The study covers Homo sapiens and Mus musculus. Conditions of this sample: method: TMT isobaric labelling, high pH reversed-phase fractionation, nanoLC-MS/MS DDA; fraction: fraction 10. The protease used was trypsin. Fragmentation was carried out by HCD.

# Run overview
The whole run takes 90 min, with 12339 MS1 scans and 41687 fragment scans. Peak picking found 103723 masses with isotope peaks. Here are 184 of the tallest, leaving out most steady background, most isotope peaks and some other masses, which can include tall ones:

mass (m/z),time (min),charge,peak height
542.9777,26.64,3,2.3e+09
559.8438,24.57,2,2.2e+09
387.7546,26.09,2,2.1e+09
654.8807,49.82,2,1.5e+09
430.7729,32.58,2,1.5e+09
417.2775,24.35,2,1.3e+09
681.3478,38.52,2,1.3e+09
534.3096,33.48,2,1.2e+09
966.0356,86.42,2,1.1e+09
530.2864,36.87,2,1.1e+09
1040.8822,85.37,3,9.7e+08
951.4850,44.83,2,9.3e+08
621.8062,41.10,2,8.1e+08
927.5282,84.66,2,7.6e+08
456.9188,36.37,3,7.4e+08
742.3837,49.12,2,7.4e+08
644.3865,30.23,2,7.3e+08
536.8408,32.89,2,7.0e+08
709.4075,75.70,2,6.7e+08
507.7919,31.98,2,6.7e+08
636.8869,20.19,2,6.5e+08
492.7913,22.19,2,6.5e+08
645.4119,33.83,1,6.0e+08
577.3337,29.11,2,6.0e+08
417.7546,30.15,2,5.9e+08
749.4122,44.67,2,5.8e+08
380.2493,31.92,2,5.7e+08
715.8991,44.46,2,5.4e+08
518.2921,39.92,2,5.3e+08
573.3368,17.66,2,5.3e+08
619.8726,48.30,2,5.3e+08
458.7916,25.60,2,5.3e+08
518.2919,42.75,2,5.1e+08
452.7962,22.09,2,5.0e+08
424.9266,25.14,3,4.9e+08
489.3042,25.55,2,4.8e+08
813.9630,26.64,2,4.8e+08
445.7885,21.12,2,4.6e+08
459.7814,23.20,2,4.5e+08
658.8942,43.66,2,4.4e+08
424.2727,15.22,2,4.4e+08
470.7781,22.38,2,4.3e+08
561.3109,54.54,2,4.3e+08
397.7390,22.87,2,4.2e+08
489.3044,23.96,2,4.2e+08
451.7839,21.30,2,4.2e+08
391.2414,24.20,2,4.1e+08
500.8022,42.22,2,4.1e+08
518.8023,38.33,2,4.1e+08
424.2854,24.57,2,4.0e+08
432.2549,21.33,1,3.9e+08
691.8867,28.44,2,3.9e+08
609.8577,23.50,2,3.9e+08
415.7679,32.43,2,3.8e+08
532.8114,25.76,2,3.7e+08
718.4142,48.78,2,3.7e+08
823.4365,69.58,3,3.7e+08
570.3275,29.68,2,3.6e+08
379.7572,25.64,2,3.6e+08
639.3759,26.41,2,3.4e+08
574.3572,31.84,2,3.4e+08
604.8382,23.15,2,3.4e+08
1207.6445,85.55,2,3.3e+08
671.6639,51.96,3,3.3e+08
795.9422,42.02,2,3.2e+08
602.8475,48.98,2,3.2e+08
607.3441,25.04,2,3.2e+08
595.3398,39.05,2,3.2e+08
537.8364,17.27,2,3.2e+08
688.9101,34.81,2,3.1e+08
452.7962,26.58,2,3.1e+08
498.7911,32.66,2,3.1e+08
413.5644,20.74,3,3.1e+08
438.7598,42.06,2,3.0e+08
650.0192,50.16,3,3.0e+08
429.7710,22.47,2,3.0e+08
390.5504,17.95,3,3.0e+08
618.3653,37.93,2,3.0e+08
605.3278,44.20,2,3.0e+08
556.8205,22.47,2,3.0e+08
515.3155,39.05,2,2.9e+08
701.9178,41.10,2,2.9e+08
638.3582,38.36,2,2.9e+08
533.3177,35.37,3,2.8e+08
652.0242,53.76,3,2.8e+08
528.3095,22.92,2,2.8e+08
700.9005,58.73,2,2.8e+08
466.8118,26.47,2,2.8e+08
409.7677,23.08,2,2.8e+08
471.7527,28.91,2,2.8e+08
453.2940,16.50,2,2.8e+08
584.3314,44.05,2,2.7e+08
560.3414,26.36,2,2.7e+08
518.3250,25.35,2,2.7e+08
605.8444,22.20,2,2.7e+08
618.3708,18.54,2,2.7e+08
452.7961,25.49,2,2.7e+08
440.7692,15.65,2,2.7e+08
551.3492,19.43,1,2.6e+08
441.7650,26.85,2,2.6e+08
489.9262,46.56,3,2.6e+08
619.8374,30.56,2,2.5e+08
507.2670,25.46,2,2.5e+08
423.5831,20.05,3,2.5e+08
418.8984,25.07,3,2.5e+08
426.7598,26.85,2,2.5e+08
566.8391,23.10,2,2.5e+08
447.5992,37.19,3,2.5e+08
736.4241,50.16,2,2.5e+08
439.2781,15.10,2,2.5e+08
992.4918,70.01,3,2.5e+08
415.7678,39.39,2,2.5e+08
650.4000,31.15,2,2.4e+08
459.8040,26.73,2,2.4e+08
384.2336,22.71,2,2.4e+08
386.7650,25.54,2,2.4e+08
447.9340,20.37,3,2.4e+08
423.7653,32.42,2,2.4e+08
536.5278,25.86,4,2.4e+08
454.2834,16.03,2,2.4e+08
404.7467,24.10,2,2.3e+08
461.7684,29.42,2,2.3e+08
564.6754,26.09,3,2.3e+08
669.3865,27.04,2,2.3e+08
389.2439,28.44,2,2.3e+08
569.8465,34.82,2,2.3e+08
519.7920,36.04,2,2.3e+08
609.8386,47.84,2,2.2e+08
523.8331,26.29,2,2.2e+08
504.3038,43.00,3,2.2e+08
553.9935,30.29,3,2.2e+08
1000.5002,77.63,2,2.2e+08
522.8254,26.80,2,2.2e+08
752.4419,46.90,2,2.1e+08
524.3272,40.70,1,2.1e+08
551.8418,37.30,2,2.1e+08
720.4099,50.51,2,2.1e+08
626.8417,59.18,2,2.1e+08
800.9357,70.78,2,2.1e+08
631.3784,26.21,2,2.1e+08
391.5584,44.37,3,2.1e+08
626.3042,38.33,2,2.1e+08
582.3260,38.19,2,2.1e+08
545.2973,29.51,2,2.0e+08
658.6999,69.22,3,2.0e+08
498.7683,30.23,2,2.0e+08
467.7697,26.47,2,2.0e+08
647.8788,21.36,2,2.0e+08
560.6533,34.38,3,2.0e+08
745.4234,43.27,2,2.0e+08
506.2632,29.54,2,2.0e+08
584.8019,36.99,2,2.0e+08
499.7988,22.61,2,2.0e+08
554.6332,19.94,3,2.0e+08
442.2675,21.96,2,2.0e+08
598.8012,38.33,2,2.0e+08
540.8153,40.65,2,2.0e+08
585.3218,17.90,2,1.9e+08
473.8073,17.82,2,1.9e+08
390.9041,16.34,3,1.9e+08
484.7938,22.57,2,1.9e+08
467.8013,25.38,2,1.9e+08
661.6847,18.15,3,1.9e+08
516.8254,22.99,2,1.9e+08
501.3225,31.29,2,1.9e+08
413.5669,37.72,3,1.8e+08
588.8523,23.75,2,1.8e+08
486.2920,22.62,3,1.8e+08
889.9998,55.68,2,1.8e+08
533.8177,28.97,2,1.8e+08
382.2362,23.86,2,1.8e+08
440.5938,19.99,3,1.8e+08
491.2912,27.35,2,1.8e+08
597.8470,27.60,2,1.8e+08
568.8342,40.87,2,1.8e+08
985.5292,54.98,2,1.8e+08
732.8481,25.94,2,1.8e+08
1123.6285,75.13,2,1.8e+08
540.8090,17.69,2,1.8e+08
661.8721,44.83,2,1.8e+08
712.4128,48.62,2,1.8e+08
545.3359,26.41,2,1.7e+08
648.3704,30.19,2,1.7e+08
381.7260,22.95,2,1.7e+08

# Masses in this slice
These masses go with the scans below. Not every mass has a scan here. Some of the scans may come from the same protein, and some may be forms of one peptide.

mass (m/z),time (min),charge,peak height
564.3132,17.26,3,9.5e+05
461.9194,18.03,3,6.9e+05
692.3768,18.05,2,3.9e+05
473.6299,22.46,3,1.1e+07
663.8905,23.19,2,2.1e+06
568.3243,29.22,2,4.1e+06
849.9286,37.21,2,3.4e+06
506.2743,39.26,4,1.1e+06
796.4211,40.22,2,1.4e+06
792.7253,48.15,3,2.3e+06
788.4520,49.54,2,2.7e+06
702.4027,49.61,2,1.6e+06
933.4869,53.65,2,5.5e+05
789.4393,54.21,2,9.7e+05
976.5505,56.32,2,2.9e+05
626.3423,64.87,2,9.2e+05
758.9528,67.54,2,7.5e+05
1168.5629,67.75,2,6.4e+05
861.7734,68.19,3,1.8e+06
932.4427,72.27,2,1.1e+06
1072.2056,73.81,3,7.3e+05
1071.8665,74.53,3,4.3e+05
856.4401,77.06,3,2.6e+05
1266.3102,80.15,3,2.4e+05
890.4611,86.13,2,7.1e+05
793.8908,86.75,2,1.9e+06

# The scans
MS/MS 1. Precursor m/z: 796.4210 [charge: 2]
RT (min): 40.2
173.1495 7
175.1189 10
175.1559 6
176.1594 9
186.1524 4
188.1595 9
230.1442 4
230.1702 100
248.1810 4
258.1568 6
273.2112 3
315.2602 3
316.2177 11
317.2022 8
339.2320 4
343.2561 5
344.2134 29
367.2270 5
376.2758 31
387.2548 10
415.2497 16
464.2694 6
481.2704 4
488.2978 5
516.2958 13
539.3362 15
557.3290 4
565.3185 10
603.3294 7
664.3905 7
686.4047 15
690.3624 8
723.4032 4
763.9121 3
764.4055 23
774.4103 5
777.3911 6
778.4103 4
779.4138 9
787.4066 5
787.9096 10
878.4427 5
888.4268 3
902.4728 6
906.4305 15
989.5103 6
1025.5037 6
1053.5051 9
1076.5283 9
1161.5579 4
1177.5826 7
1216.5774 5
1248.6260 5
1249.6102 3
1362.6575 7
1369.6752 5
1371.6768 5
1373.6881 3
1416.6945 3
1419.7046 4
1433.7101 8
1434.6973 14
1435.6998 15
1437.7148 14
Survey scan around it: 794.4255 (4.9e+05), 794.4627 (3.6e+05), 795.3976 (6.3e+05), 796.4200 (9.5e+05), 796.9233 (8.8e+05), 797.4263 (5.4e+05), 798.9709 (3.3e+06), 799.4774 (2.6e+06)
Peptide: (tmt)-NATSSSEFYK(tmt)
ID confidence: 99%
Protein: Angiomotin (Amot, Q8VHG2)
Fragment ions: 376.2758 (y1), 539.3362 (y2), 686.4047 (y3), 902.4728 (y5), 989.5103 (y6), 1076.5283 (y7), 1177.5826 (y8), 1248.6260 (y9), 344.2134 (b1), 415.2497 (b2), 516.2958 (b3), 603.3294 (b4), 690.3624 (b5), 777.3911 (b6), 906.4305 (b7), 1053.5051 (b8), 1216.5774 (b9), 888.4268 (b7-18), 316.2177 (a1), 387.2548 (a2), 488.2978 (a3), 878.4427 (a7), 1025.5037 (a8), 787.4066 (precursor-18^2), 787.9096 (precursor-17^2), 230.1702 (intact tag)

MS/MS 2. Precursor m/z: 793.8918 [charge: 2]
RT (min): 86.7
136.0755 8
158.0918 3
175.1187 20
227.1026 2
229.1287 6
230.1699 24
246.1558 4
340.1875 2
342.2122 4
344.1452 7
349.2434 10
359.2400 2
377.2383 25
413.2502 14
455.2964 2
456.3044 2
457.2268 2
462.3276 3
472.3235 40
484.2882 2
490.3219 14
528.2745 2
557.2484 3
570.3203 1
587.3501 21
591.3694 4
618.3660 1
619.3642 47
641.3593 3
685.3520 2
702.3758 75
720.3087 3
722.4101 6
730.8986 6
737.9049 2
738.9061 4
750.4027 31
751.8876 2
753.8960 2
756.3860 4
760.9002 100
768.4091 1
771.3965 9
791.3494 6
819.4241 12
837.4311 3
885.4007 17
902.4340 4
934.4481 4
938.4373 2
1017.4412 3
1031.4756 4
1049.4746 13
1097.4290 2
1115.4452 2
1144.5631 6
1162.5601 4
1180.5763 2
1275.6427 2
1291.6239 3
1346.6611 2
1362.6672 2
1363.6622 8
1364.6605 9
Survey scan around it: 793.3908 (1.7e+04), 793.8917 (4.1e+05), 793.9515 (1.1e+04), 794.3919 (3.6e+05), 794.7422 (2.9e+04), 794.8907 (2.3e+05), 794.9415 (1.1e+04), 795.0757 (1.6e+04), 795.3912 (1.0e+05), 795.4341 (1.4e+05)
Peptide: (ac)-MC(cam)RPPRC(cam)DLLAR
ID confidence: 60%
Competing matches: another sequence or form 40%
Protein: Uncharacterized protein (Gm7562, Q3U019), if the peptide is right
Fragment ions: 175.1187 (y1), 246.1558 (y2), 359.2400 (y3), 472.3235 (y4), 587.3501 (y5), 1115.4452 (b8), 158.0918 (y1-17), 229.1287 (y2-17), 342.2122 (y3-17), 455.2964 (y4-17), 570.3203 (y5-17)

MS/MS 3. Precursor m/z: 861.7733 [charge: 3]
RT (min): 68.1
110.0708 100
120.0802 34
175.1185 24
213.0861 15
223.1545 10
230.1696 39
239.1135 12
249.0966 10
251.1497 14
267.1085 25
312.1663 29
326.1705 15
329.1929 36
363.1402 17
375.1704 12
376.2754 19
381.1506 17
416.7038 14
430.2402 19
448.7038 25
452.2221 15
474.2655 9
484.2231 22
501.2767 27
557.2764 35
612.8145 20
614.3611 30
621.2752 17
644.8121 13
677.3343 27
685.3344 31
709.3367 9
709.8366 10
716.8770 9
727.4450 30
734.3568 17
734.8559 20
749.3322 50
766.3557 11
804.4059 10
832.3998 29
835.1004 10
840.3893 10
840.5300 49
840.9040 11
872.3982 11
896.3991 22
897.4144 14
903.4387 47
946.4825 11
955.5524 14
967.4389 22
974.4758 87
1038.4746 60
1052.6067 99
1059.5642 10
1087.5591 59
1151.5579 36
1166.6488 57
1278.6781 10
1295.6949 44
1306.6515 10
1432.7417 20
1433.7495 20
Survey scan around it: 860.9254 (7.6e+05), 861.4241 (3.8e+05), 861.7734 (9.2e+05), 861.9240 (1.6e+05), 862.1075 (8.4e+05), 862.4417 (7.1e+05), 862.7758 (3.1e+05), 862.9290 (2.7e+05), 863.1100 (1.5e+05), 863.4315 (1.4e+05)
Peptide: (tmt)-M(ox)EDQFAALHENPDIIIATPGR
ID confidence: 99%
Protein: ATP-dependent RNA helicase DDX54 (Ddx54, Q8K4L0)
Fragment ions: 175.1185 (y1), 329.1929 (y3), 430.2402 (y4), 501.2767 (y5), 614.3611 (y6), 727.4450 (y7), 840.5300 (y8), 955.5524 (y9), 1052.6067 (y10), 1166.6488 (y11), 1295.6949 (y12), 1432.7417 (y13), 716.8770 (y13^2), 621.2752 (b3), 749.3322 (b4), 896.3991 (b5), 967.4389 (b6), 1038.4746 (b7), 1151.5579 (b8), 644.8121 (b9^2), 709.3367 (b10^2), 766.3557 (b11^2), 872.3982 (b13^2), 312.1663 (y3-17), 1278.6781 (y12-17), 557.2764 (b3-64), 685.3344 (b4-64), 832.3998 (b5-64), 903.4387 (b6-64), 974.4758 (b7-64), 1087.5591 (b8-64), 213.0861 (int PD), 223.1545 (int LH-28), 239.1135 (int HE-28), 249.0966 (int HE-18), 251.1497 (int LH), 267.1085 (int HE), 326.1705 (int PDI), 363.1402 (int HEN-18), 381.1506 (int HEN), 110.0708 (imm(H)), 120.0802 (imm(F)), 230.1696 (intact tag), 709.8366 (b10^2 13C), 1433.7495 (y13 13C)

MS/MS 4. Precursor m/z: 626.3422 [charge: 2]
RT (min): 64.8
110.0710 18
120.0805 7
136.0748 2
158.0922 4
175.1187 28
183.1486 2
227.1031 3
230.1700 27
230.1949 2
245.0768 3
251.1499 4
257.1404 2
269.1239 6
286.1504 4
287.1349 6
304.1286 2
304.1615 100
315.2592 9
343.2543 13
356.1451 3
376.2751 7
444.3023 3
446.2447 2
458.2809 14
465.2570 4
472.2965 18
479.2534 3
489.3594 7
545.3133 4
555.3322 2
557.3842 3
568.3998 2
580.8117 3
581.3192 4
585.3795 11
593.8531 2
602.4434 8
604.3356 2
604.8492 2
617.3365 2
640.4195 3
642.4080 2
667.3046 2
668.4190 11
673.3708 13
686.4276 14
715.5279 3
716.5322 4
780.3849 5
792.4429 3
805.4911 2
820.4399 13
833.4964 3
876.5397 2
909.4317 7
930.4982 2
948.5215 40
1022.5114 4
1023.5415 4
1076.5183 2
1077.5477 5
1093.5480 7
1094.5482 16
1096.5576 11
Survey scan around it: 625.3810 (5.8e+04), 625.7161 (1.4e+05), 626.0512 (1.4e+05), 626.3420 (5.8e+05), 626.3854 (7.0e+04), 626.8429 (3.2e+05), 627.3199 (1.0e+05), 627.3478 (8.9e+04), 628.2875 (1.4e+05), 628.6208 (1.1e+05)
Peptide: (tmt)-IELTFDER
ID confidence: 99%
Protein: Neuropilin and tolloid-like protein 2 (Neto2, Q8BNJ6)
Fragment ions: 175.1187 (y1), 304.1615 (y2), 667.3046 (y5), 780.3849 (y6), 909.4317 (y7), 343.2543 (b1), 472.2965 (b2), 585.3795 (b3), 686.4276 (b4), 833.4964 (b5), 948.5215 (b6), 158.0922 (y1-17), 286.1504 (y2-18), 287.1349 (y2-17), 668.4190 (b4-18), 315.2592 (a1), 444.3023 (a2), 557.3842 (a3), 617.3365 (precursor-18^2), 245.0768 (int DE), 120.0805 (imm(F)), 230.1700 (intact tag)

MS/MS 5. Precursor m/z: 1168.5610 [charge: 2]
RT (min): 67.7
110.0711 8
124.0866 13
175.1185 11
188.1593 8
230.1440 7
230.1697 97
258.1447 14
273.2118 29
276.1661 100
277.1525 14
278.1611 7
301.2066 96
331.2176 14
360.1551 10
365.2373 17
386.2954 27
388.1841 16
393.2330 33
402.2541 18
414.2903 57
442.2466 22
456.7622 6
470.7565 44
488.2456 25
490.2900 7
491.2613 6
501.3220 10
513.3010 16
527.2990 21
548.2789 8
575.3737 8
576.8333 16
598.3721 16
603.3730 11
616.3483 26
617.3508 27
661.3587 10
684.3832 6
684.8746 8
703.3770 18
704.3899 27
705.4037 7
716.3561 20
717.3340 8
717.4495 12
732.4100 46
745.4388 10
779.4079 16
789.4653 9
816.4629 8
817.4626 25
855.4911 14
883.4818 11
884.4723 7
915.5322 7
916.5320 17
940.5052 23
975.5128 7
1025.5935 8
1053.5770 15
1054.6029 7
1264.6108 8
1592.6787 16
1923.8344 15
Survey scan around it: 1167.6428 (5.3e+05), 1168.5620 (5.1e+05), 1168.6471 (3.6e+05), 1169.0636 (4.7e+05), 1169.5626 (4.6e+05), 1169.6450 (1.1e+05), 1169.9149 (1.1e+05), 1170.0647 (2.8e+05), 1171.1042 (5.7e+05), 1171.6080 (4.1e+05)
Peptide: (tmt)-ALPSFPTSEC(cam)VSDVEPDTR
ID confidence: 90%
Protein: ATP-dependent RNA helicase DDX54 (Ddx54, Q8K4L0)
Fragment ions: 175.1185 (y1), 276.1661 (y2), 488.2456 (y4), 716.3561 (y6), 301.2066 (b1), 414.2903 (b2), 598.3721 (b4), 745.4388 (b5), 273.2118 (a1), 386.2954 (a2), 717.4495 (a5), 230.1697 (intact tag)

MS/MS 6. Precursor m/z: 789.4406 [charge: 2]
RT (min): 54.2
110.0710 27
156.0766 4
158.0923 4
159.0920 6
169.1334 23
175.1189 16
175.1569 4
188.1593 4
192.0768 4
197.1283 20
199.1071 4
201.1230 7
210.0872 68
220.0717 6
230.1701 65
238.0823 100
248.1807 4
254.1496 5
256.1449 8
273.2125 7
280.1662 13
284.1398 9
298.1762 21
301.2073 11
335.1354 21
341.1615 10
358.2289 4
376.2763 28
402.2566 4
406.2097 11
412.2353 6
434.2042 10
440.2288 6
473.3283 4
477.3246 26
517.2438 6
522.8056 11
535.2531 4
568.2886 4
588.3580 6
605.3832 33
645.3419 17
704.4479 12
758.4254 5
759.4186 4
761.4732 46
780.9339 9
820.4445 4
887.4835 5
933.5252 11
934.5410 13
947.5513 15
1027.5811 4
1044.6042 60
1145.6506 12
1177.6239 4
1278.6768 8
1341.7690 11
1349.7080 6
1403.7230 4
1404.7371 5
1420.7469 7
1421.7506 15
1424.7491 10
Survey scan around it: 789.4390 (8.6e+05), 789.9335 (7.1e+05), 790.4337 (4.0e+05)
Peptide: (tmt)-ATQDISSLSLSAR
ID confidence: 90%
Protein: Angiomotin (Amot, Q8VHG2)
Fragment ions: 175.1189 (y1), 820.4445 (y8), 933.5252 (y9), 301.2073 (b1), 402.2566 (b2), 645.3419 (b4), 758.4254 (b5), 158.0923 (y1-17), 273.2125 (a1), 780.9339 (precursor-17^2), 230.1701 (intact tag)

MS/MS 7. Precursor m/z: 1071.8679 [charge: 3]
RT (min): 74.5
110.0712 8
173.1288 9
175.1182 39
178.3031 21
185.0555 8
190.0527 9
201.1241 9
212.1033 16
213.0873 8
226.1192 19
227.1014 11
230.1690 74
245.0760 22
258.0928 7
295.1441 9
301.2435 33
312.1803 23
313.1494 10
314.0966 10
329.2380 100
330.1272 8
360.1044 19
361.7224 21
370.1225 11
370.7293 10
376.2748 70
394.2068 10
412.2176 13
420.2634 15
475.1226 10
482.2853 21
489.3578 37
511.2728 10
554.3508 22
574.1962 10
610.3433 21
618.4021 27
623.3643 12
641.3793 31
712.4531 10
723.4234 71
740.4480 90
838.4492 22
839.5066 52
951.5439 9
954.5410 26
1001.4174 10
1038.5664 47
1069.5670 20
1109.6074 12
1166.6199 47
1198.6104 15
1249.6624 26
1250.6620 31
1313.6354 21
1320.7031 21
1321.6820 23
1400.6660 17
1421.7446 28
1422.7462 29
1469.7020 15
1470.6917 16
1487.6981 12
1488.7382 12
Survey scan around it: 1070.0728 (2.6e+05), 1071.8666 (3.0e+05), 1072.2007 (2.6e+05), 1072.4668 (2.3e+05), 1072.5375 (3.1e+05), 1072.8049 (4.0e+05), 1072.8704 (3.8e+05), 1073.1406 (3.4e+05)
Peptide: (tmt)-VPQSVVDDEDSSLQTAM(ox)GASLDLQGLHR
ID confidence: 99%
Protein: ATP-dependent RNA helicase DDX54 (Ddx54, Q8K4L0)
Fragment ions: 175.1182 (y1), 312.1803 (y2), 482.2853 (y4), 610.3433 (y5), 723.4234 (y6), 838.4492 (y7), 1038.5664 (y9), 1109.6074 (y10), 1166.6199 (y11), 329.2380 (b1), 554.3508 (b3), 641.3793 (b4), 740.4480 (b5), 839.5066 (b6), 954.5410 (b7), 1069.5670 (b8), 1198.6104 (b9), 1313.6354 (b10), 1400.6660 (b11), 1487.6981 (b12), 511.2728 (y9-17^2), 1249.6624 (y12-64), 1320.7031 (y13-64), 1421.7446 (y14-64), 623.3643 (b4-18), 1469.7020 (b12-18), 301.2435 (a1), 712.4531 (a5), 173.1288 (int SL-28), 201.1241 (int SL), 226.1192 (int PQ), 245.0760 (int DE), 313.1494 (int PQS), 330.1272 (int VDD), 360.1044 (int DDE), 412.2176 (int PQSV), 110.0712 (imm(H)), 230.1690 (intact tag), 1250.6620 (y12-64 13C), 1422.7462 (y14-64 13C)

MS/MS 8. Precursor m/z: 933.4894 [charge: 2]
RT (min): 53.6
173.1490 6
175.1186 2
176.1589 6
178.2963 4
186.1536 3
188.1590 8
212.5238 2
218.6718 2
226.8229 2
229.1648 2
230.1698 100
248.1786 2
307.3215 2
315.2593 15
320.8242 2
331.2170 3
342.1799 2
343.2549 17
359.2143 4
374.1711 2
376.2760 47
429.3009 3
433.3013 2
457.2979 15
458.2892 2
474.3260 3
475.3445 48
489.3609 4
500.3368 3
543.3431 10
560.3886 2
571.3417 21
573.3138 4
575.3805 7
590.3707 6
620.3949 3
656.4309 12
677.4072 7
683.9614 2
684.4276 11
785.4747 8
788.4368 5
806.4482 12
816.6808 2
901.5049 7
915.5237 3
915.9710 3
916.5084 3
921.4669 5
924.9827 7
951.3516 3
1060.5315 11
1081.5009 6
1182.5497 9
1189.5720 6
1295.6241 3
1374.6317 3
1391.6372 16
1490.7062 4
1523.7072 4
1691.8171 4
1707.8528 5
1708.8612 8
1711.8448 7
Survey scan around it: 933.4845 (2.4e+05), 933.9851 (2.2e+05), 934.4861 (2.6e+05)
Peptide: (tmt)-LNNLTC(cam)DESDVK(tmt)
ID confidence: 99%
Protein: Elongator complex protein 4 (Elp4, Q9ER73)
Fragment ions: 376.2760 (y1), 475.3445 (y2), 590.3707 (y3), 677.4072 (y4), 806.4482 (y5), 921.4669 (y6), 1081.5009 (y7), 1182.5497 (y8), 1295.6241 (y9), 1523.7072 (y11), 343.2549 (b1), 457.2979 (b2), 571.3417 (b3), 684.4276 (b4), 785.4747 (b5), 1060.5315 (b7), 1189.5720 (b8), 1391.6372 (b10), 1490.7062 (b11), 788.4368 (y5-18), 315.2593 (a1), 429.3009 (a2), 543.3431 (a3), 656.4309 (a4), 924.9827 (precursor-17^2), 342.1799 (int NNL), 230.1698 (intact tag)

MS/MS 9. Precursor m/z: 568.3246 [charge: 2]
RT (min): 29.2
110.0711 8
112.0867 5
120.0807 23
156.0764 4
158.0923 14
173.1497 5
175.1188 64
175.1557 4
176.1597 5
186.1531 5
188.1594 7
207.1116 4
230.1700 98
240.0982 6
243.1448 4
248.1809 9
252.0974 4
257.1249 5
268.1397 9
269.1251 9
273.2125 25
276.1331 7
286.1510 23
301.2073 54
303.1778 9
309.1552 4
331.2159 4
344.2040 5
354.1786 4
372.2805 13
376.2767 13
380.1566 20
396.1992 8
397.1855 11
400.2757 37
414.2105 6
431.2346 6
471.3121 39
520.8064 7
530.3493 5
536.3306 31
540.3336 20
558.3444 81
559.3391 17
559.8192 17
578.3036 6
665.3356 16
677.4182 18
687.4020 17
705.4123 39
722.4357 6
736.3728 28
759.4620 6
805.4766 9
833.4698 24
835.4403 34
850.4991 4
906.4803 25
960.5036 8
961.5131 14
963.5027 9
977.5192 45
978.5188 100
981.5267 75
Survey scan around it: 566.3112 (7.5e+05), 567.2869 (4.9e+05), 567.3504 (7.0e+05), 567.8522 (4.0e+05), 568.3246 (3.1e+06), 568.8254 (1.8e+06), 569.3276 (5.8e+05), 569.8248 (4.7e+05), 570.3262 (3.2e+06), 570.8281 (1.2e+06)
Peptide: (tmt)-AVASFQQR
ID confidence: 99%
Protein: ATP-dependent RNA helicase DDX54 (Ddx54, Q8K4L0)
Fragment ions: 175.1188 (y1), 303.1778 (y2), 431.2346 (y3), 578.3036 (y4), 665.3356 (y5), 736.3728 (y6), 835.4403 (y7), 301.2073 (b1), 400.2757 (b2), 471.3121 (b3), 558.3444 (b4), 705.4123 (b5), 833.4698 (b6), 158.0923 (y1-17), 286.1510 (y2-17), 414.2105 (y3-17), 540.3336 (b4-18), 687.4020 (b5-18), 273.2125 (a1), 372.2805 (a2), 530.3493 (a4), 677.4182 (a5), 805.4766 (a6), 257.1249 (int QQ), 276.1331 (int FQ), 112.0867 (imm(R-17)), 120.0807 (imm(F)), 230.1700 (intact tag)

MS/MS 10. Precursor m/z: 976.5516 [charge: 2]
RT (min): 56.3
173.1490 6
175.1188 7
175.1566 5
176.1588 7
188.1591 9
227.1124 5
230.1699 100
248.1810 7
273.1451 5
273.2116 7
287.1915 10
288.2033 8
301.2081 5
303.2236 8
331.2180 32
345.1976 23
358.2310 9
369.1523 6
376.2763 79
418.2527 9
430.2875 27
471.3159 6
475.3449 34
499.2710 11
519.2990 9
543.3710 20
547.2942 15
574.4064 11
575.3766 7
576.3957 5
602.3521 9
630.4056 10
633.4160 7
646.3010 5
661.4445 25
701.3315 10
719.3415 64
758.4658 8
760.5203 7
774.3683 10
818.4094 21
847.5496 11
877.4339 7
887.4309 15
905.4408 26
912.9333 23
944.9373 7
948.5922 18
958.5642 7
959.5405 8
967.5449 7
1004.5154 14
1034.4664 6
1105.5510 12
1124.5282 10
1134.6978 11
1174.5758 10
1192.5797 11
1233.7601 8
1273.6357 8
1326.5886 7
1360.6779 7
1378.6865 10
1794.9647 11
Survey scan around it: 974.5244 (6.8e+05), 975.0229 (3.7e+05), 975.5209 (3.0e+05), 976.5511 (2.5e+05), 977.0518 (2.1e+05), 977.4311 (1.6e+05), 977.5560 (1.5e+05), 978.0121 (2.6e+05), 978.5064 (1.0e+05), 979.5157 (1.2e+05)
Peptide: (tmt)-TSEGDVSVTSVSVVK(tmt)
ID confidence: 99%
Protein: RecQ-like DNA helicase BLM (Blm, O88700)
Fragment ions: 376.2763 (y1), 475.3449 (y2), 574.4064 (y3), 661.4445 (y4), 760.5203 (y5), 847.5496 (y6), 948.5922 (y7), 1134.6978 (y9), 1233.7601 (y10), 331.2180 (b1), 418.2527 (b2), 547.2942 (b3), 719.3415 (b5), 818.4094 (b6), 905.4408 (b7), 1004.5154 (b8), 1105.5510 (b9), 1192.5797 (b10), 1378.6865 (b12), 701.3315 (b5-18), 887.4309 (b7-18), 1174.5758 (b10-18), 1273.6357 (b11-18), 1360.6779 (b12-18), 303.2236 (a1), 519.2990 (a3), 967.5449 (precursor-18^2), 230.1699 (intact tag)

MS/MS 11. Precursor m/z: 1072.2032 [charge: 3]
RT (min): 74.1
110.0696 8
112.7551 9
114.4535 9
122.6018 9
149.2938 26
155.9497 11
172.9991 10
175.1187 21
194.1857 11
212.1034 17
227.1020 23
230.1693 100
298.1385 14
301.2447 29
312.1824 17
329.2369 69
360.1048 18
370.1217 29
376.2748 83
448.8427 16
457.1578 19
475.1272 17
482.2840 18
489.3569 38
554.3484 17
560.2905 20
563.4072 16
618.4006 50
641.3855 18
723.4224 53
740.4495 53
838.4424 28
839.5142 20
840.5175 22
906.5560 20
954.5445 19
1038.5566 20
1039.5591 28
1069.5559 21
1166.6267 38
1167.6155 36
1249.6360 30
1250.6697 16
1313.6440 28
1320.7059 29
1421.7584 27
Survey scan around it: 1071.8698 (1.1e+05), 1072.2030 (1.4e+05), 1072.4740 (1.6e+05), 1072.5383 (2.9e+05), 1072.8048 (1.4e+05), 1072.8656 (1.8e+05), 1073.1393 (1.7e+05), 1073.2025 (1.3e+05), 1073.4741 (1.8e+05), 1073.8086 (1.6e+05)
Peptide: (tmt)-VPQSVVDDEDSSLQTAM(ox)GASLDLQGLHR selected as M+1
ID confidence: 99%
Protein: ATP-dependent RNA helicase DDX54 (Ddx54, Q8K4L0)
Fragment ions: 175.1187 (y1), 312.1824 (y2), 482.2840 (y4), 723.4224 (y6), 838.4424 (y7), 1038.5566 (y9), 1166.6267 (y11), 329.2369 (b1), 554.3484 (b3), 641.3855 (b4), 740.4495 (b5), 839.5142 (b6), 954.5445 (b7), 1069.5559 (b8), 1313.6440 (b10), 1320.7059 (y13-64), 301.2447 (a1), 360.1048 (int DDE), 475.1272 (int DDED), 110.0696 (imm(H)), 230.1693 (intact tag), 840.5175 (b6 13C), 1039.5591 (y9 13C)

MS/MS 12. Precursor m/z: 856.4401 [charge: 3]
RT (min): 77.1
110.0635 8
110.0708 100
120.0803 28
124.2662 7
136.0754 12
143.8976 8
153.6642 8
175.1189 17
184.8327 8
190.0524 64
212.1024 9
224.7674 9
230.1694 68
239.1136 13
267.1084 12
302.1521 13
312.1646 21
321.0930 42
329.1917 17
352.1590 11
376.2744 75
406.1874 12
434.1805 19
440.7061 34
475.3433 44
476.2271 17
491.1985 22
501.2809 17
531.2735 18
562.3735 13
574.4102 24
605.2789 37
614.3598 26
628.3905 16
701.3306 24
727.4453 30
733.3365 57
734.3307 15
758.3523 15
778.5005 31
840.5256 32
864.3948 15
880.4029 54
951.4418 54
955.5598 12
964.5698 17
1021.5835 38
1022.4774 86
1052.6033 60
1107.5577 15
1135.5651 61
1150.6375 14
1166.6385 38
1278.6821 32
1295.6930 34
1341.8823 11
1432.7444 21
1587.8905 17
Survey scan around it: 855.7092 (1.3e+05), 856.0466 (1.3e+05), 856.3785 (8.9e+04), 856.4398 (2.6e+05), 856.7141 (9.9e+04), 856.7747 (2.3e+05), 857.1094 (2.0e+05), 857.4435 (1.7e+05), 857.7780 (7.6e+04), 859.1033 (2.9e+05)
Against scan 3, the neutral mass is about 16.00 Da lighter. The peaks in common include that scan's y6, y7, y8, y9, y10, y11, y12 and y13. Shifted by that mass: that scan's b3 to 605.2789, b4 to 733.3365, b5 to 880.4029, b6 to 951.4418, b7 to 1022.4774.
Peptide: (tmt)-MEDQFAALHENPDIIIATPGR
ID confidence: 99%
Protein: ATP-dependent RNA helicase DDX54 (Ddx54, Q8K4L0)
Fragment ions: 175.1189 (y1), 329.1917 (y3), 501.2809 (y5), 614.3598 (y6), 727.4453 (y7), 840.5256 (y8), 955.5598 (y9), 1052.6033 (y10), 1166.6385 (y11), 1295.6930 (y12), 1432.7444 (y13), 605.2789 (b3), 733.3365 (b4), 880.4029 (b5), 951.4418 (b6), 1022.4774 (b7), 1135.5651 (b8), 701.3306 (b10^2), 758.3523 (b11^2), 864.3948 (b13^2), 312.1646 (y3-17), 1278.6821 (y12-17), 212.1024 (int NP), 239.1136 (int HE-28), 267.1084 (int HE), 110.0708 (imm(H)), 120.0803 (imm(F)), 230.1694 (intact tag)

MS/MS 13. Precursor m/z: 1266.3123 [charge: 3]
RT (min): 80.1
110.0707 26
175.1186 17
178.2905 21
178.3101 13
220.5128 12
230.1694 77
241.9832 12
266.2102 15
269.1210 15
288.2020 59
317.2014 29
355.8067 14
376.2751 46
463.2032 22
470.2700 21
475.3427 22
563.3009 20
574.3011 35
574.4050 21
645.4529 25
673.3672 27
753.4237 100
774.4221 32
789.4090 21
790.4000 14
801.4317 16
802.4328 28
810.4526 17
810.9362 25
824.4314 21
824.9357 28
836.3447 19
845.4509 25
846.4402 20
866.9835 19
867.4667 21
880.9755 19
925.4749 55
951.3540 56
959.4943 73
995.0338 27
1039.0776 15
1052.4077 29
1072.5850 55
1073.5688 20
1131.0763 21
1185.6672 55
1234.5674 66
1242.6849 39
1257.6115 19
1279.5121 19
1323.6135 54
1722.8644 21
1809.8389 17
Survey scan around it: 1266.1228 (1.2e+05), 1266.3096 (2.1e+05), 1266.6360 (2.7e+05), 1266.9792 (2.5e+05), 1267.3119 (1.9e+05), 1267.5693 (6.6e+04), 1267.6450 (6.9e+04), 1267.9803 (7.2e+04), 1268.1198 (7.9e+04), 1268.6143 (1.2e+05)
Peptide: (tmt)-SQEVTAGGILGPGNHLLDSPSLTPGEDGDSPVPTPR
ID confidence: 90%
Protein: Chromodomain-helicase-DNA-binding protein 8 (Chd8, Q09XV5)
Fragment ions: 175.1186 (y1), 470.2700 (y4), 753.4237 (y7), 925.4749 (y9), 1323.6135 (y13), 317.2014 (b1), 574.3011 (b3), 673.3672 (b4), 774.4221 (b5), 845.4509 (b6), 959.4943 (b8), 1072.5850 (b9), 1185.6672 (b10), 1242.6849 (b11), 824.4314 (b15^2), 880.9755 (b16^2), 995.0338 (b18^2), 110.0707 (imm(H)), 230.1694 (intact tag), 824.9357 (b15^2 13C)

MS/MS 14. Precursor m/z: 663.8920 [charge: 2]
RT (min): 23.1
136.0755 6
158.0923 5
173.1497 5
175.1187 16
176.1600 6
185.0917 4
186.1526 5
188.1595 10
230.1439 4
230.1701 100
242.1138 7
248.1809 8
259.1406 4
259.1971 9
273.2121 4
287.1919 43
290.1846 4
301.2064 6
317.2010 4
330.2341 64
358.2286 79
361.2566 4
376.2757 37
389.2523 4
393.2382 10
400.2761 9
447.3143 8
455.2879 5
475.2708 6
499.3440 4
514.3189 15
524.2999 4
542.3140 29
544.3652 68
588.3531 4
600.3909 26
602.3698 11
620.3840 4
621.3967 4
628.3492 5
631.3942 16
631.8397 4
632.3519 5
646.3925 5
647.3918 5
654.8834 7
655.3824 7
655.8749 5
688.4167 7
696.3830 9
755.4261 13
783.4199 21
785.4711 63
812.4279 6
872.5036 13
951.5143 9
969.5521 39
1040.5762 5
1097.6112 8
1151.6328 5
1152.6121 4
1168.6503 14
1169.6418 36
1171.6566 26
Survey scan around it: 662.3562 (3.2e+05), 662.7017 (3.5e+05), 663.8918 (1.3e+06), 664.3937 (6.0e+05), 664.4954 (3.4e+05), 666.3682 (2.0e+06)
Peptide: (tmt)-GAPSPGSPAK(tmt)
ID confidence: 99%
Protein: PDZ domain-containing protein 4 (Pdzd4, Q9QY39)
Fragment ions: 376.2757 (y1), 447.3143 (y2), 544.3652 (y3), 631.3942 (y4), 688.4167 (y5), 785.4711 (y6), 393.2382 (y6^2), 872.5036 (y7), 969.5521 (y8), 1040.5762 (y9), 287.1919 (b1), 358.2286 (b2), 455.2879 (b3), 542.3140 (b4), 696.3830 (b6), 783.4199 (b7), 951.5143 (b9), 524.2999 (b4-18), 259.1971 (a1), 330.2341 (a2), 514.3189 (a4), 755.4261 (a7), 654.8834 (precursor-18^2), 655.3824 (precursor-17^2), 185.0917 (int PS), 242.1138 (int SPG), 230.1701 (intact tag)

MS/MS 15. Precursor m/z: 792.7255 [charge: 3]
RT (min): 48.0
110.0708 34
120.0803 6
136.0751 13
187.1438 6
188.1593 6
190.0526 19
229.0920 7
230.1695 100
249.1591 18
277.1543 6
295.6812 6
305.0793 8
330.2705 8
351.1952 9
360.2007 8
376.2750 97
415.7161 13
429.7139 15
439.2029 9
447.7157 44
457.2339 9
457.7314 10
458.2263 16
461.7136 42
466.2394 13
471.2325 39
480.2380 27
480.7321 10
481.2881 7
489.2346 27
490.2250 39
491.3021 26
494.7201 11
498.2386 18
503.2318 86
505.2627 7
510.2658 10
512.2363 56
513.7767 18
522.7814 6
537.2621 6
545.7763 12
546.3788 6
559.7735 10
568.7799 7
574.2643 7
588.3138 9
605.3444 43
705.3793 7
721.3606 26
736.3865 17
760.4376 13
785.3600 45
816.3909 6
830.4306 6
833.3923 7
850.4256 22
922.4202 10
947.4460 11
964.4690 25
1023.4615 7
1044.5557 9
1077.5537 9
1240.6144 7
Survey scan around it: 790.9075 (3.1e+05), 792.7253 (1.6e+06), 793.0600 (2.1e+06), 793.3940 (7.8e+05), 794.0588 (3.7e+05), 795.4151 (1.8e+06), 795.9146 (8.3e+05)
Peptide: (ac)-M(ox)DIRPNHTIYINNMNDK(tmt)
ID confidence: 99%
Protein: U2 small nuclear ribonucleoprotein B'' (Snrpb2, Q9CQI7)
Fragment ions: 376.2750 (y1), 491.3021 (y2), 605.3444 (y3), 736.3865 (y4), 850.4256 (y5), 964.4690 (y6), 1077.5537 (y7), 1240.6144 (y8), 190.0526 (b1), 305.0793 (b2), 574.2643 (b4), 785.3600 (b6), 922.4202 (b7), 461.7136 (b7^2), 1023.4615 (b8), 512.2363 (b8^2), 568.7799 (b9^2), 588.3138 (y3-17), 947.4460 (y6-17), 510.2658 (b4-64), 721.3606 (b6-64), 503.2318 (b8-18^2), 559.7735 (b9-18^2), 229.0920 (int NN), 249.1591 (int IY-28), 277.1543 (int IY), 466.2394 (int NHTI), 481.2881 (int IRPN), 505.2627 (int RPNH), 110.0708 (imm(H)), 136.0751 (imm(Y)), 230.1695 (intact tag)

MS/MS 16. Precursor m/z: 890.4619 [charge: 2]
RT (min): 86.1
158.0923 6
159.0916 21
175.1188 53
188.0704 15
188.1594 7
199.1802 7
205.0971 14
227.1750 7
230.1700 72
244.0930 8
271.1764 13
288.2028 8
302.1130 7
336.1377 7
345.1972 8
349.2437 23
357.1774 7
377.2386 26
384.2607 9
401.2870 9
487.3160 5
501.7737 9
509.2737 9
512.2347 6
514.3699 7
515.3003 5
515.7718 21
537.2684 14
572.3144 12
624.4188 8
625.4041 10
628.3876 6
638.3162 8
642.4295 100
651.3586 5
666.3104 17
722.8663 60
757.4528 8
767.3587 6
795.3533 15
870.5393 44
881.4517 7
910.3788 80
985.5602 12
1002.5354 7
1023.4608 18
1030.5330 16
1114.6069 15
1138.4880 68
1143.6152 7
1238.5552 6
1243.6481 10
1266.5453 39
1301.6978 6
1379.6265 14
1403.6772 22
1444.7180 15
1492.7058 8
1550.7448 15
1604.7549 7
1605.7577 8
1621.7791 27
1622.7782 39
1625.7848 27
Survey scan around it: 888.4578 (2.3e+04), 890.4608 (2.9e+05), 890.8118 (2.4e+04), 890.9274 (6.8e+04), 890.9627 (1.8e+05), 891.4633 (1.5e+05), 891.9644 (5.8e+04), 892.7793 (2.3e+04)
Peptide: (tmt)-FC(cam)EEDIDQILLR
ID confidence: 99%
Protein: Chromodomain-helicase-DNA-binding protein 8 (Chd8, Q09XV5) (or a close relative)
Fragment ions: 175.1188 (y1), 288.2028 (y2), 401.2870 (y3), 514.3699 (y4), 642.4295 (y5), 757.4528 (y6), 870.5393 (y7), 985.5602 (y8), 1114.6069 (y9), 1243.6481 (y10), 1403.6772 (y11), 377.2386 (b1), 537.2684 (b2), 666.3104 (b3), 795.3533 (b4), 910.3788 (b5), 1023.4608 (b6), 1138.4880 (b7), 1266.5453 (b8), 1379.6265 (b9), 1492.7058 (b10), 158.0923 (y1-17), 271.1764 (y2-17), 384.2607 (y3-17), 625.4041 (y5-17), 349.2437 (a1), 509.2737 (a2), 638.3162 (a3), 767.3587 (a4), 1238.5552 (a8), 881.4517 (precursor-18^2), 199.1802 (int IL-28), 227.1750 (int IL), 244.0930 (int DQ), 357.1774 (int IDQ), 230.1700 (intact tag)

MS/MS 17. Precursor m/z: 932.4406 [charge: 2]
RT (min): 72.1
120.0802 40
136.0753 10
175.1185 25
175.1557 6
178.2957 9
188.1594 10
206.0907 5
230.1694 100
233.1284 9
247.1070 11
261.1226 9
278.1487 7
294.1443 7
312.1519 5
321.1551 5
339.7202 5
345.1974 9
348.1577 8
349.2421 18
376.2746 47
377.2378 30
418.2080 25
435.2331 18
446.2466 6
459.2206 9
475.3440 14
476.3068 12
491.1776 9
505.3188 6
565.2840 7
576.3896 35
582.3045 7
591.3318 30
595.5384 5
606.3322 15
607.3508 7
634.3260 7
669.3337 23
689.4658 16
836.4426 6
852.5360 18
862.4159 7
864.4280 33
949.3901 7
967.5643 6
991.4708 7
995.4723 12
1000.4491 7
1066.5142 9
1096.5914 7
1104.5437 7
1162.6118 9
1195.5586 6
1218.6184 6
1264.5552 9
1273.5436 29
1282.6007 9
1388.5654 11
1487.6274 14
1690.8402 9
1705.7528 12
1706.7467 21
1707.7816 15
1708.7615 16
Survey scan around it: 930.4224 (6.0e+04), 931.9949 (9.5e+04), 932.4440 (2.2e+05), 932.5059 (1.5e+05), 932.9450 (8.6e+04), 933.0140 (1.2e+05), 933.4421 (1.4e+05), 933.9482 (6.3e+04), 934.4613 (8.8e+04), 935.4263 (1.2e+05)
Peptide: (tmt)-FVDSGEMAESFPYR
ID confidence: 99%
Protein: Histone acetyltransferase p300 (Ep300, B2RWS6)
Fragment ions: 175.1185 (y1), 435.2331 (y3), 582.3045 (y4), 669.3337 (y5), 1000.4491 (y8), 1273.5436 (y11), 1388.5654 (y12), 1487.6274 (y13), 377.2378 (b1), 476.3068 (b2), 591.3318 (b3), 864.4280 (b6), 995.4723 (b7), 1066.5142 (b8), 1195.5586 (b9), 1282.6007 (b10), 321.1551 (y2-17), 418.2080 (y3-17), 565.2840 (y4-17), 1264.5552 (b10-18), 349.2421 (a1), 233.1284 (int PY-28), 261.1226 (int PY), 120.0802 (imm(F)), 136.0753 (imm(Y)), 230.1694 (intact tag)

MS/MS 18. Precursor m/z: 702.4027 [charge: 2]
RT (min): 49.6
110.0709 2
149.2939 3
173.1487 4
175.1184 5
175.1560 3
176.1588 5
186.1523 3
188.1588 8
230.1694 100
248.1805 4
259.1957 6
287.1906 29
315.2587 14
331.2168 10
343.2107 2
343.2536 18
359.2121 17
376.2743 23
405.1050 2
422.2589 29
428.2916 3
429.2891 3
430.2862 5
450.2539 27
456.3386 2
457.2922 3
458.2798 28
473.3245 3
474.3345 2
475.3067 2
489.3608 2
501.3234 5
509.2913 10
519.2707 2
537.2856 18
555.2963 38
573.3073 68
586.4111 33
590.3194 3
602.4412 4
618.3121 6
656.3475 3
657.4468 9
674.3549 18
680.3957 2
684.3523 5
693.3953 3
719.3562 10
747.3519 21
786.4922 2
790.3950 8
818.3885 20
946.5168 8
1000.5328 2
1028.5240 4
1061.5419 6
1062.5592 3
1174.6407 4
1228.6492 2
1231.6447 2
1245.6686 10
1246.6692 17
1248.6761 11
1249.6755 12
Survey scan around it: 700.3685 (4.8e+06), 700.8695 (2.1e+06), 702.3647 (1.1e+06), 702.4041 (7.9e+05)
Peptide: (tmt)-IDC(cam)EAPLK(tmt)
ID confidence: 99%
Protein: Zinc finger protein neuro-d4 (Dpf1, Q9QX66)
Fragment ions: 376.2743 (y1), 489.3608 (y2), 586.4111 (y3), 657.4468 (y4), 786.4922 (y5), 946.5168 (y6), 1061.5419 (y7), 343.2536 (b1), 458.2798 (b2), 618.3121 (b3), 747.3519 (b4), 818.3885 (b5), 1028.5240 (b7), 315.2587 (a1), 430.2862 (a2), 590.3194 (a3), 719.3562 (a4), 790.3950 (a5), 1000.5328 (a7), 693.3953 (precursor-18^2), 405.1050 (int DC(cam)E), 230.1694 (intact tag)

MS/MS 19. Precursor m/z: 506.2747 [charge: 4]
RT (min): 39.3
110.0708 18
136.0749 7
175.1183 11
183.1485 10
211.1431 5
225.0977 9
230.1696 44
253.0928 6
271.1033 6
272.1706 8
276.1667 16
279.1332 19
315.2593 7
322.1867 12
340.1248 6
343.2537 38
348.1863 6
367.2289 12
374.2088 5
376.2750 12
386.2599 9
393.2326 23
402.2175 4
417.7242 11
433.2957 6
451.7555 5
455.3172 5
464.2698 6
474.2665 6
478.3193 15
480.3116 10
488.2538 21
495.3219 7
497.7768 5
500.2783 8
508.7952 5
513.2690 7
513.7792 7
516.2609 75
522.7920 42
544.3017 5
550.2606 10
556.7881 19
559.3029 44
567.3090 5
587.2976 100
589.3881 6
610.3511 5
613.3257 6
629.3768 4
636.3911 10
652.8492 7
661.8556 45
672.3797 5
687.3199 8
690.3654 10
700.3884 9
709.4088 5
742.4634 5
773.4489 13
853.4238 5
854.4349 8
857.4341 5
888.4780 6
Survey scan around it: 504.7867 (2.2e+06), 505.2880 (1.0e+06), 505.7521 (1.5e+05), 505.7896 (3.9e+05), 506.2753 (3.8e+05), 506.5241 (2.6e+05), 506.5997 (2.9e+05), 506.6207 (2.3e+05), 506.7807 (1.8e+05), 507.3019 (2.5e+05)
Peptide: (tmt)-DGNAIPLSHDHK(tmt)PY
ID confidence: 99%
Protein: Protein phosphatase 1L (Ppm1l, Q8BHN0)
Fragment ions: 279.1332 (y2), 636.3911 (y3), 773.4489 (y4), 888.4780 (y5), 513.2690 (y6^2), 556.7881 (y7^2), 613.3257 (y8^2), 661.8556 (y9^2), 402.2175 (b2), 516.2609 (b3), 587.2976 (b4), 700.3884 (b5), 652.8492 (y9-18^2), 559.3029 (a4), 183.1485 (int IP-28), 211.1431 (int IP), 225.0977 (int SH), 253.0928 (int HD), 340.1248 (int SHD), 455.3172 (int K(tmt)P), 495.3219 (int HK(tmt)), 550.2606 (int PLSHD), 610.3511 (int DHK(tmt)), 687.3199 (int PLSHDH), 110.0708 (imm(H)), 136.0749 (imm(Y)), 230.1696 (intact tag)

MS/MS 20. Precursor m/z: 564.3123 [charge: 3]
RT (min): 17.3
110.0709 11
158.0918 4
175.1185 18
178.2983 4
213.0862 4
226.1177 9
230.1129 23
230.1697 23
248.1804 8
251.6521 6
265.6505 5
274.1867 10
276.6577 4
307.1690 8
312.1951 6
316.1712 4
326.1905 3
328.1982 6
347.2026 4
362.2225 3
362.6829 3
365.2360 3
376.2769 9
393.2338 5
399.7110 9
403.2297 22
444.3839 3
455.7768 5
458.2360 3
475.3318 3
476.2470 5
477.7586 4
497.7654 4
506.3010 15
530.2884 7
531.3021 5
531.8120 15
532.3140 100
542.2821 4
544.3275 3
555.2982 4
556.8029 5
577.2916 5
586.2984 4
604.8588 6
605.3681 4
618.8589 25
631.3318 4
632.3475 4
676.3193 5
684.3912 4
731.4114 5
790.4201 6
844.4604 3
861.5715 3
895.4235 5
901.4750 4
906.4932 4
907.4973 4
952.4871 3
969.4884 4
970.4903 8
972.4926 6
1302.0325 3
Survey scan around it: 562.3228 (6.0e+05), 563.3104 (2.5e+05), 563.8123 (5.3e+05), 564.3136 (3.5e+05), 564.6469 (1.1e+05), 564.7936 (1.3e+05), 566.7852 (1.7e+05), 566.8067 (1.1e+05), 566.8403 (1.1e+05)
Peptide: no confident match

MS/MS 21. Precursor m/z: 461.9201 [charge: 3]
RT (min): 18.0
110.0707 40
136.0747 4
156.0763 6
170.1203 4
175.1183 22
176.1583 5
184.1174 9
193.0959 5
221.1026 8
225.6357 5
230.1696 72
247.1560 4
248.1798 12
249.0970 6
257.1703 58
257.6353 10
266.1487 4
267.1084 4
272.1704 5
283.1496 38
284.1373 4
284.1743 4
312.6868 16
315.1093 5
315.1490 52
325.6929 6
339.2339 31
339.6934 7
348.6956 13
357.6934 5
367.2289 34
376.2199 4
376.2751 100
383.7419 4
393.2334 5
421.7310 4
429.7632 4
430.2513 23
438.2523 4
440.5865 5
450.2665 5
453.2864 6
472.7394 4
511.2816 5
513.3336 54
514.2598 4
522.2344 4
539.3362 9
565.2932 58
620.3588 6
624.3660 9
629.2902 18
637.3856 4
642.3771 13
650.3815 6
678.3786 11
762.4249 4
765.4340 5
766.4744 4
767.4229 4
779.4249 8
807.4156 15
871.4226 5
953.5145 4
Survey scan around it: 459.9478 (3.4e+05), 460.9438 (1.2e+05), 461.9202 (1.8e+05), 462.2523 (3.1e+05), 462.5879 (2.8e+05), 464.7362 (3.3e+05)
Peptide: (tmt)-HM(ox)DLEHK(tmt)
ID confidence: 99%
Protein: Chromodomain-helicase-DNA-binding protein 8 (Chd8, Q09XV5)
Fragment ions: 376.2751 (y1), 513.3336 (y2), 257.1703 (y2^2), 642.3771 (y3), 367.2289 (b1), 184.1174 (b1^2), 514.2598 (b2), 257.6353 (b2^2), 629.2902 (b3), 315.1490 (b3^2), 871.4226 (b5), 624.3660 (y3-18), 312.6868 (y3-18^2), 450.2665 (b2-64), 565.2932 (b3-64), 678.3786 (b4-64), 807.4156 (b5-64), 339.2339 (a1), 440.5865 (precursor-64^3), 249.0970 (int EH-18), 267.1084 (int EH), 110.0707 (imm(H)), 230.1696 (intact tag)

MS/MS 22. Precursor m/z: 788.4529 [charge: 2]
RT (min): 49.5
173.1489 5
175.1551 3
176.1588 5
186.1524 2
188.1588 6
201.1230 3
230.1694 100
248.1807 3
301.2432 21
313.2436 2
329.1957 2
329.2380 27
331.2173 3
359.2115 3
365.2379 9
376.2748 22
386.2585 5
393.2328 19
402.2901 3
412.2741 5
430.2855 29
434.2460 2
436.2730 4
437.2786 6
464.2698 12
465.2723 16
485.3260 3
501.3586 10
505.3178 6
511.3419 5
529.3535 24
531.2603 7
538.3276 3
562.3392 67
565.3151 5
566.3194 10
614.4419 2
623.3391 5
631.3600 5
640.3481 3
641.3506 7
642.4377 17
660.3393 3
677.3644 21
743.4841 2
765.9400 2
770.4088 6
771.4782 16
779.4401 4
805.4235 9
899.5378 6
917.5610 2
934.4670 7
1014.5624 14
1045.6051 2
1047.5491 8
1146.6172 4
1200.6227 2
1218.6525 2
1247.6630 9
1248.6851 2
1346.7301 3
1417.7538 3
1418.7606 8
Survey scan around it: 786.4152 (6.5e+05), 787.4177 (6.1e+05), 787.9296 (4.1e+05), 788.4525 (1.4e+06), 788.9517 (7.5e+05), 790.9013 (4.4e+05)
Peptide: (tmt)-VTVLEQN(deam)GEK(tmt)
ID confidence: 99%
Protein: Charged multivesicular body protein 7 (Chmp7, Q8R1T1)
Fragment ions: 376.2748 (y1), 505.3178 (y2), 562.3392 (y3), 677.3644 (y4), 805.4235 (y5), 934.4670 (y6), 1047.5491 (y7), 1146.6172 (y8), 1247.6630 (y9), 329.2380 (b1), 430.2855 (b2), 529.3535 (b3), 642.4377 (b4), 771.4782 (b5), 899.5378 (b6), 1014.5624 (b7), 1200.6227 (b9), 660.3393 (y4-17), 412.2741 (b2-18), 511.3419 (b3-18), 301.2432 (a1), 402.2901 (a2), 501.3586 (a3), 614.4419 (a4), 743.4841 (a5), 779.4401 (precursor-18^2), 201.1230 (int TV), 230.1694 (intact tag)

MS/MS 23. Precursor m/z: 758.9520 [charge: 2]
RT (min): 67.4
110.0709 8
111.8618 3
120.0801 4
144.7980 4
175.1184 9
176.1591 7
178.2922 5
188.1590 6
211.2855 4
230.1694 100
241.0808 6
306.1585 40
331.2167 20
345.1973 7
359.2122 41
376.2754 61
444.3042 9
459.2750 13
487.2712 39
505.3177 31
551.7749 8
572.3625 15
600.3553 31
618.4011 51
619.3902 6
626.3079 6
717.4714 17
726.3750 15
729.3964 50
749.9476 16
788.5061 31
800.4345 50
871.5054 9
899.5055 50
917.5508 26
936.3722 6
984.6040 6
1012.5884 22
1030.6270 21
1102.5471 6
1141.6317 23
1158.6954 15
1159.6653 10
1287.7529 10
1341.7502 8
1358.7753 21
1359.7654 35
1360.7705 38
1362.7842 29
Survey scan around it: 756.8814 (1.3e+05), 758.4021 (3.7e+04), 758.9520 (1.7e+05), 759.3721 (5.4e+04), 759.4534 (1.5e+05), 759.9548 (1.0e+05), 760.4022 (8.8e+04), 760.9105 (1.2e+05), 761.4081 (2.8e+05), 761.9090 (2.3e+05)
Peptide: (tmt)-EQLEAVLEK(tmt)
ID confidence: 99%
Protein: Transmembrane protein 94 (Tmem94, Q7TSH8)
Fragment ions: 376.2754 (y1), 505.3177 (y2), 618.4011 (y3), 717.4714 (y4), 788.5061 (y5), 917.5508 (y6), 459.2750 (y6^2), 1030.6270 (y7), 1158.6954 (y8), 359.2122 (b1), 487.2712 (b2), 600.3553 (b3), 729.3964 (b4), 800.4345 (b5), 899.5055 (b6), 1012.5884 (b7), 1141.6317 (b8), 331.2167 (a1), 572.3625 (a3), 871.5054 (a6), 749.9476 (precursor-18^2), 230.1694 (intact tag)

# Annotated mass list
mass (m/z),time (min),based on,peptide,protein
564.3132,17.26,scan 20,not assigned,-
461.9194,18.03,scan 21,(tmt)-HM(ox)DLEHK(tmt),Chd8
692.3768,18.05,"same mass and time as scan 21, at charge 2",(tmt)-HM(ox)DLEHK(tmt),Chd8
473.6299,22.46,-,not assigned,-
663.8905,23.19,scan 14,(tmt)-GAPSPGSPAK(tmt),Pdzd4
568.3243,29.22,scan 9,(tmt)-AVASFQQR,Ddx54
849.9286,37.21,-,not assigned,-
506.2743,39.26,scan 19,(tmt)-DGNAIPLSHDHK(tmt)PY,Ppm1l
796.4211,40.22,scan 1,(tmt)-NATSSSEFYK(tmt),Amot
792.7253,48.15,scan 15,(ac)-M(ox)DIRPNHTIYINNMNDK(tmt),Snrpb2
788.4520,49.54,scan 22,(tmt)-VTVLEQN(deam)GEK(tmt),Chmp7
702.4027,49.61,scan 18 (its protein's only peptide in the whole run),(tmt)-IDC(cam)EAPLK(tmt),Dpf1 (rests on one peptide)
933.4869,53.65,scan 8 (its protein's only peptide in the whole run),(tmt)-LNNLTC(cam)DESDVK(tmt),Elp4 (rests on one peptide)
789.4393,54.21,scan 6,(tmt)-ATQDISSLSLSAR,Amot
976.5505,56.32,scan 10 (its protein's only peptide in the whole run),(tmt)-TSEGDVSVTSVSVVK(tmt),Blm (rests on one peptide)
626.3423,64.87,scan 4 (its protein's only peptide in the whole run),(tmt)-IELTFDER,Neto2 (rests on one peptide)
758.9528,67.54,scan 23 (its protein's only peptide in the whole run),(tmt)-EQLEAVLEK(tmt),Tmem94 (rests on one peptide)
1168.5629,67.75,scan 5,(tmt)-ALPSFPTSEC(cam)VSDVEPDTR,Ddx54
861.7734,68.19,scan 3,(tmt)-M(ox)EDQFAALHENPDIIIATPGR,Ddx54
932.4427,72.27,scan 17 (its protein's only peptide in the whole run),(tmt)-FVDSGEMAESFPYR,Ep300 (rests on one peptide)
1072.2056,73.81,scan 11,(tmt)-VPQSVVDDEDSSLQTAM(ox)GASLDLQGLHR selected as M+1,Ddx54
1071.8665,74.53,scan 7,(tmt)-VPQSVVDDEDSSLQTAM(ox)GASLDLQGLHR,Ddx54
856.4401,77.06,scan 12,(tmt)-MEDQFAALHENPDIIIATPGR,Ddx54
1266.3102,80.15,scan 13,(tmt)-SQEVTAGGILGPGNHLLDSPSLTPGEDGDSPVPTPR,Chd8
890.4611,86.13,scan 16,(tmt)-FC(cam)EEDIDQILLR,Chd8 (or a close relative)
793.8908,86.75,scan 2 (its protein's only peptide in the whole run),(ac)-MC(cam)RPPRC(cam)DLLAR (uncertain),"Uncharacterized protein (Q3U019), if the peptide is right (rests on one peptide)"

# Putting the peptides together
- Scans 1 and 6: 2 peptides of Angiomotin (Amot, Q8VHG2). These scans cover residues 211-220 and 293-305 of its 1126 residues.
- Scans 3, 5, 7, 9, 11 and 12: 4 peptides of ATP-dependent RNA helicase DDX54 (Ddx54, Q8K4L0). These scans cover residues 63-81, 205-225, 484-511 and 601-608 of its 874 residues.
- Scans 13, 16 and 21: 3 peptides of Chromodomain-helicase-DNA-binding protein 8 (Chd8, Q09XV5). These scans cover residues 968-974, 1327-1338 and 2184-2219 of its 2582 residues. 1 of the peptides could also come from a close relative.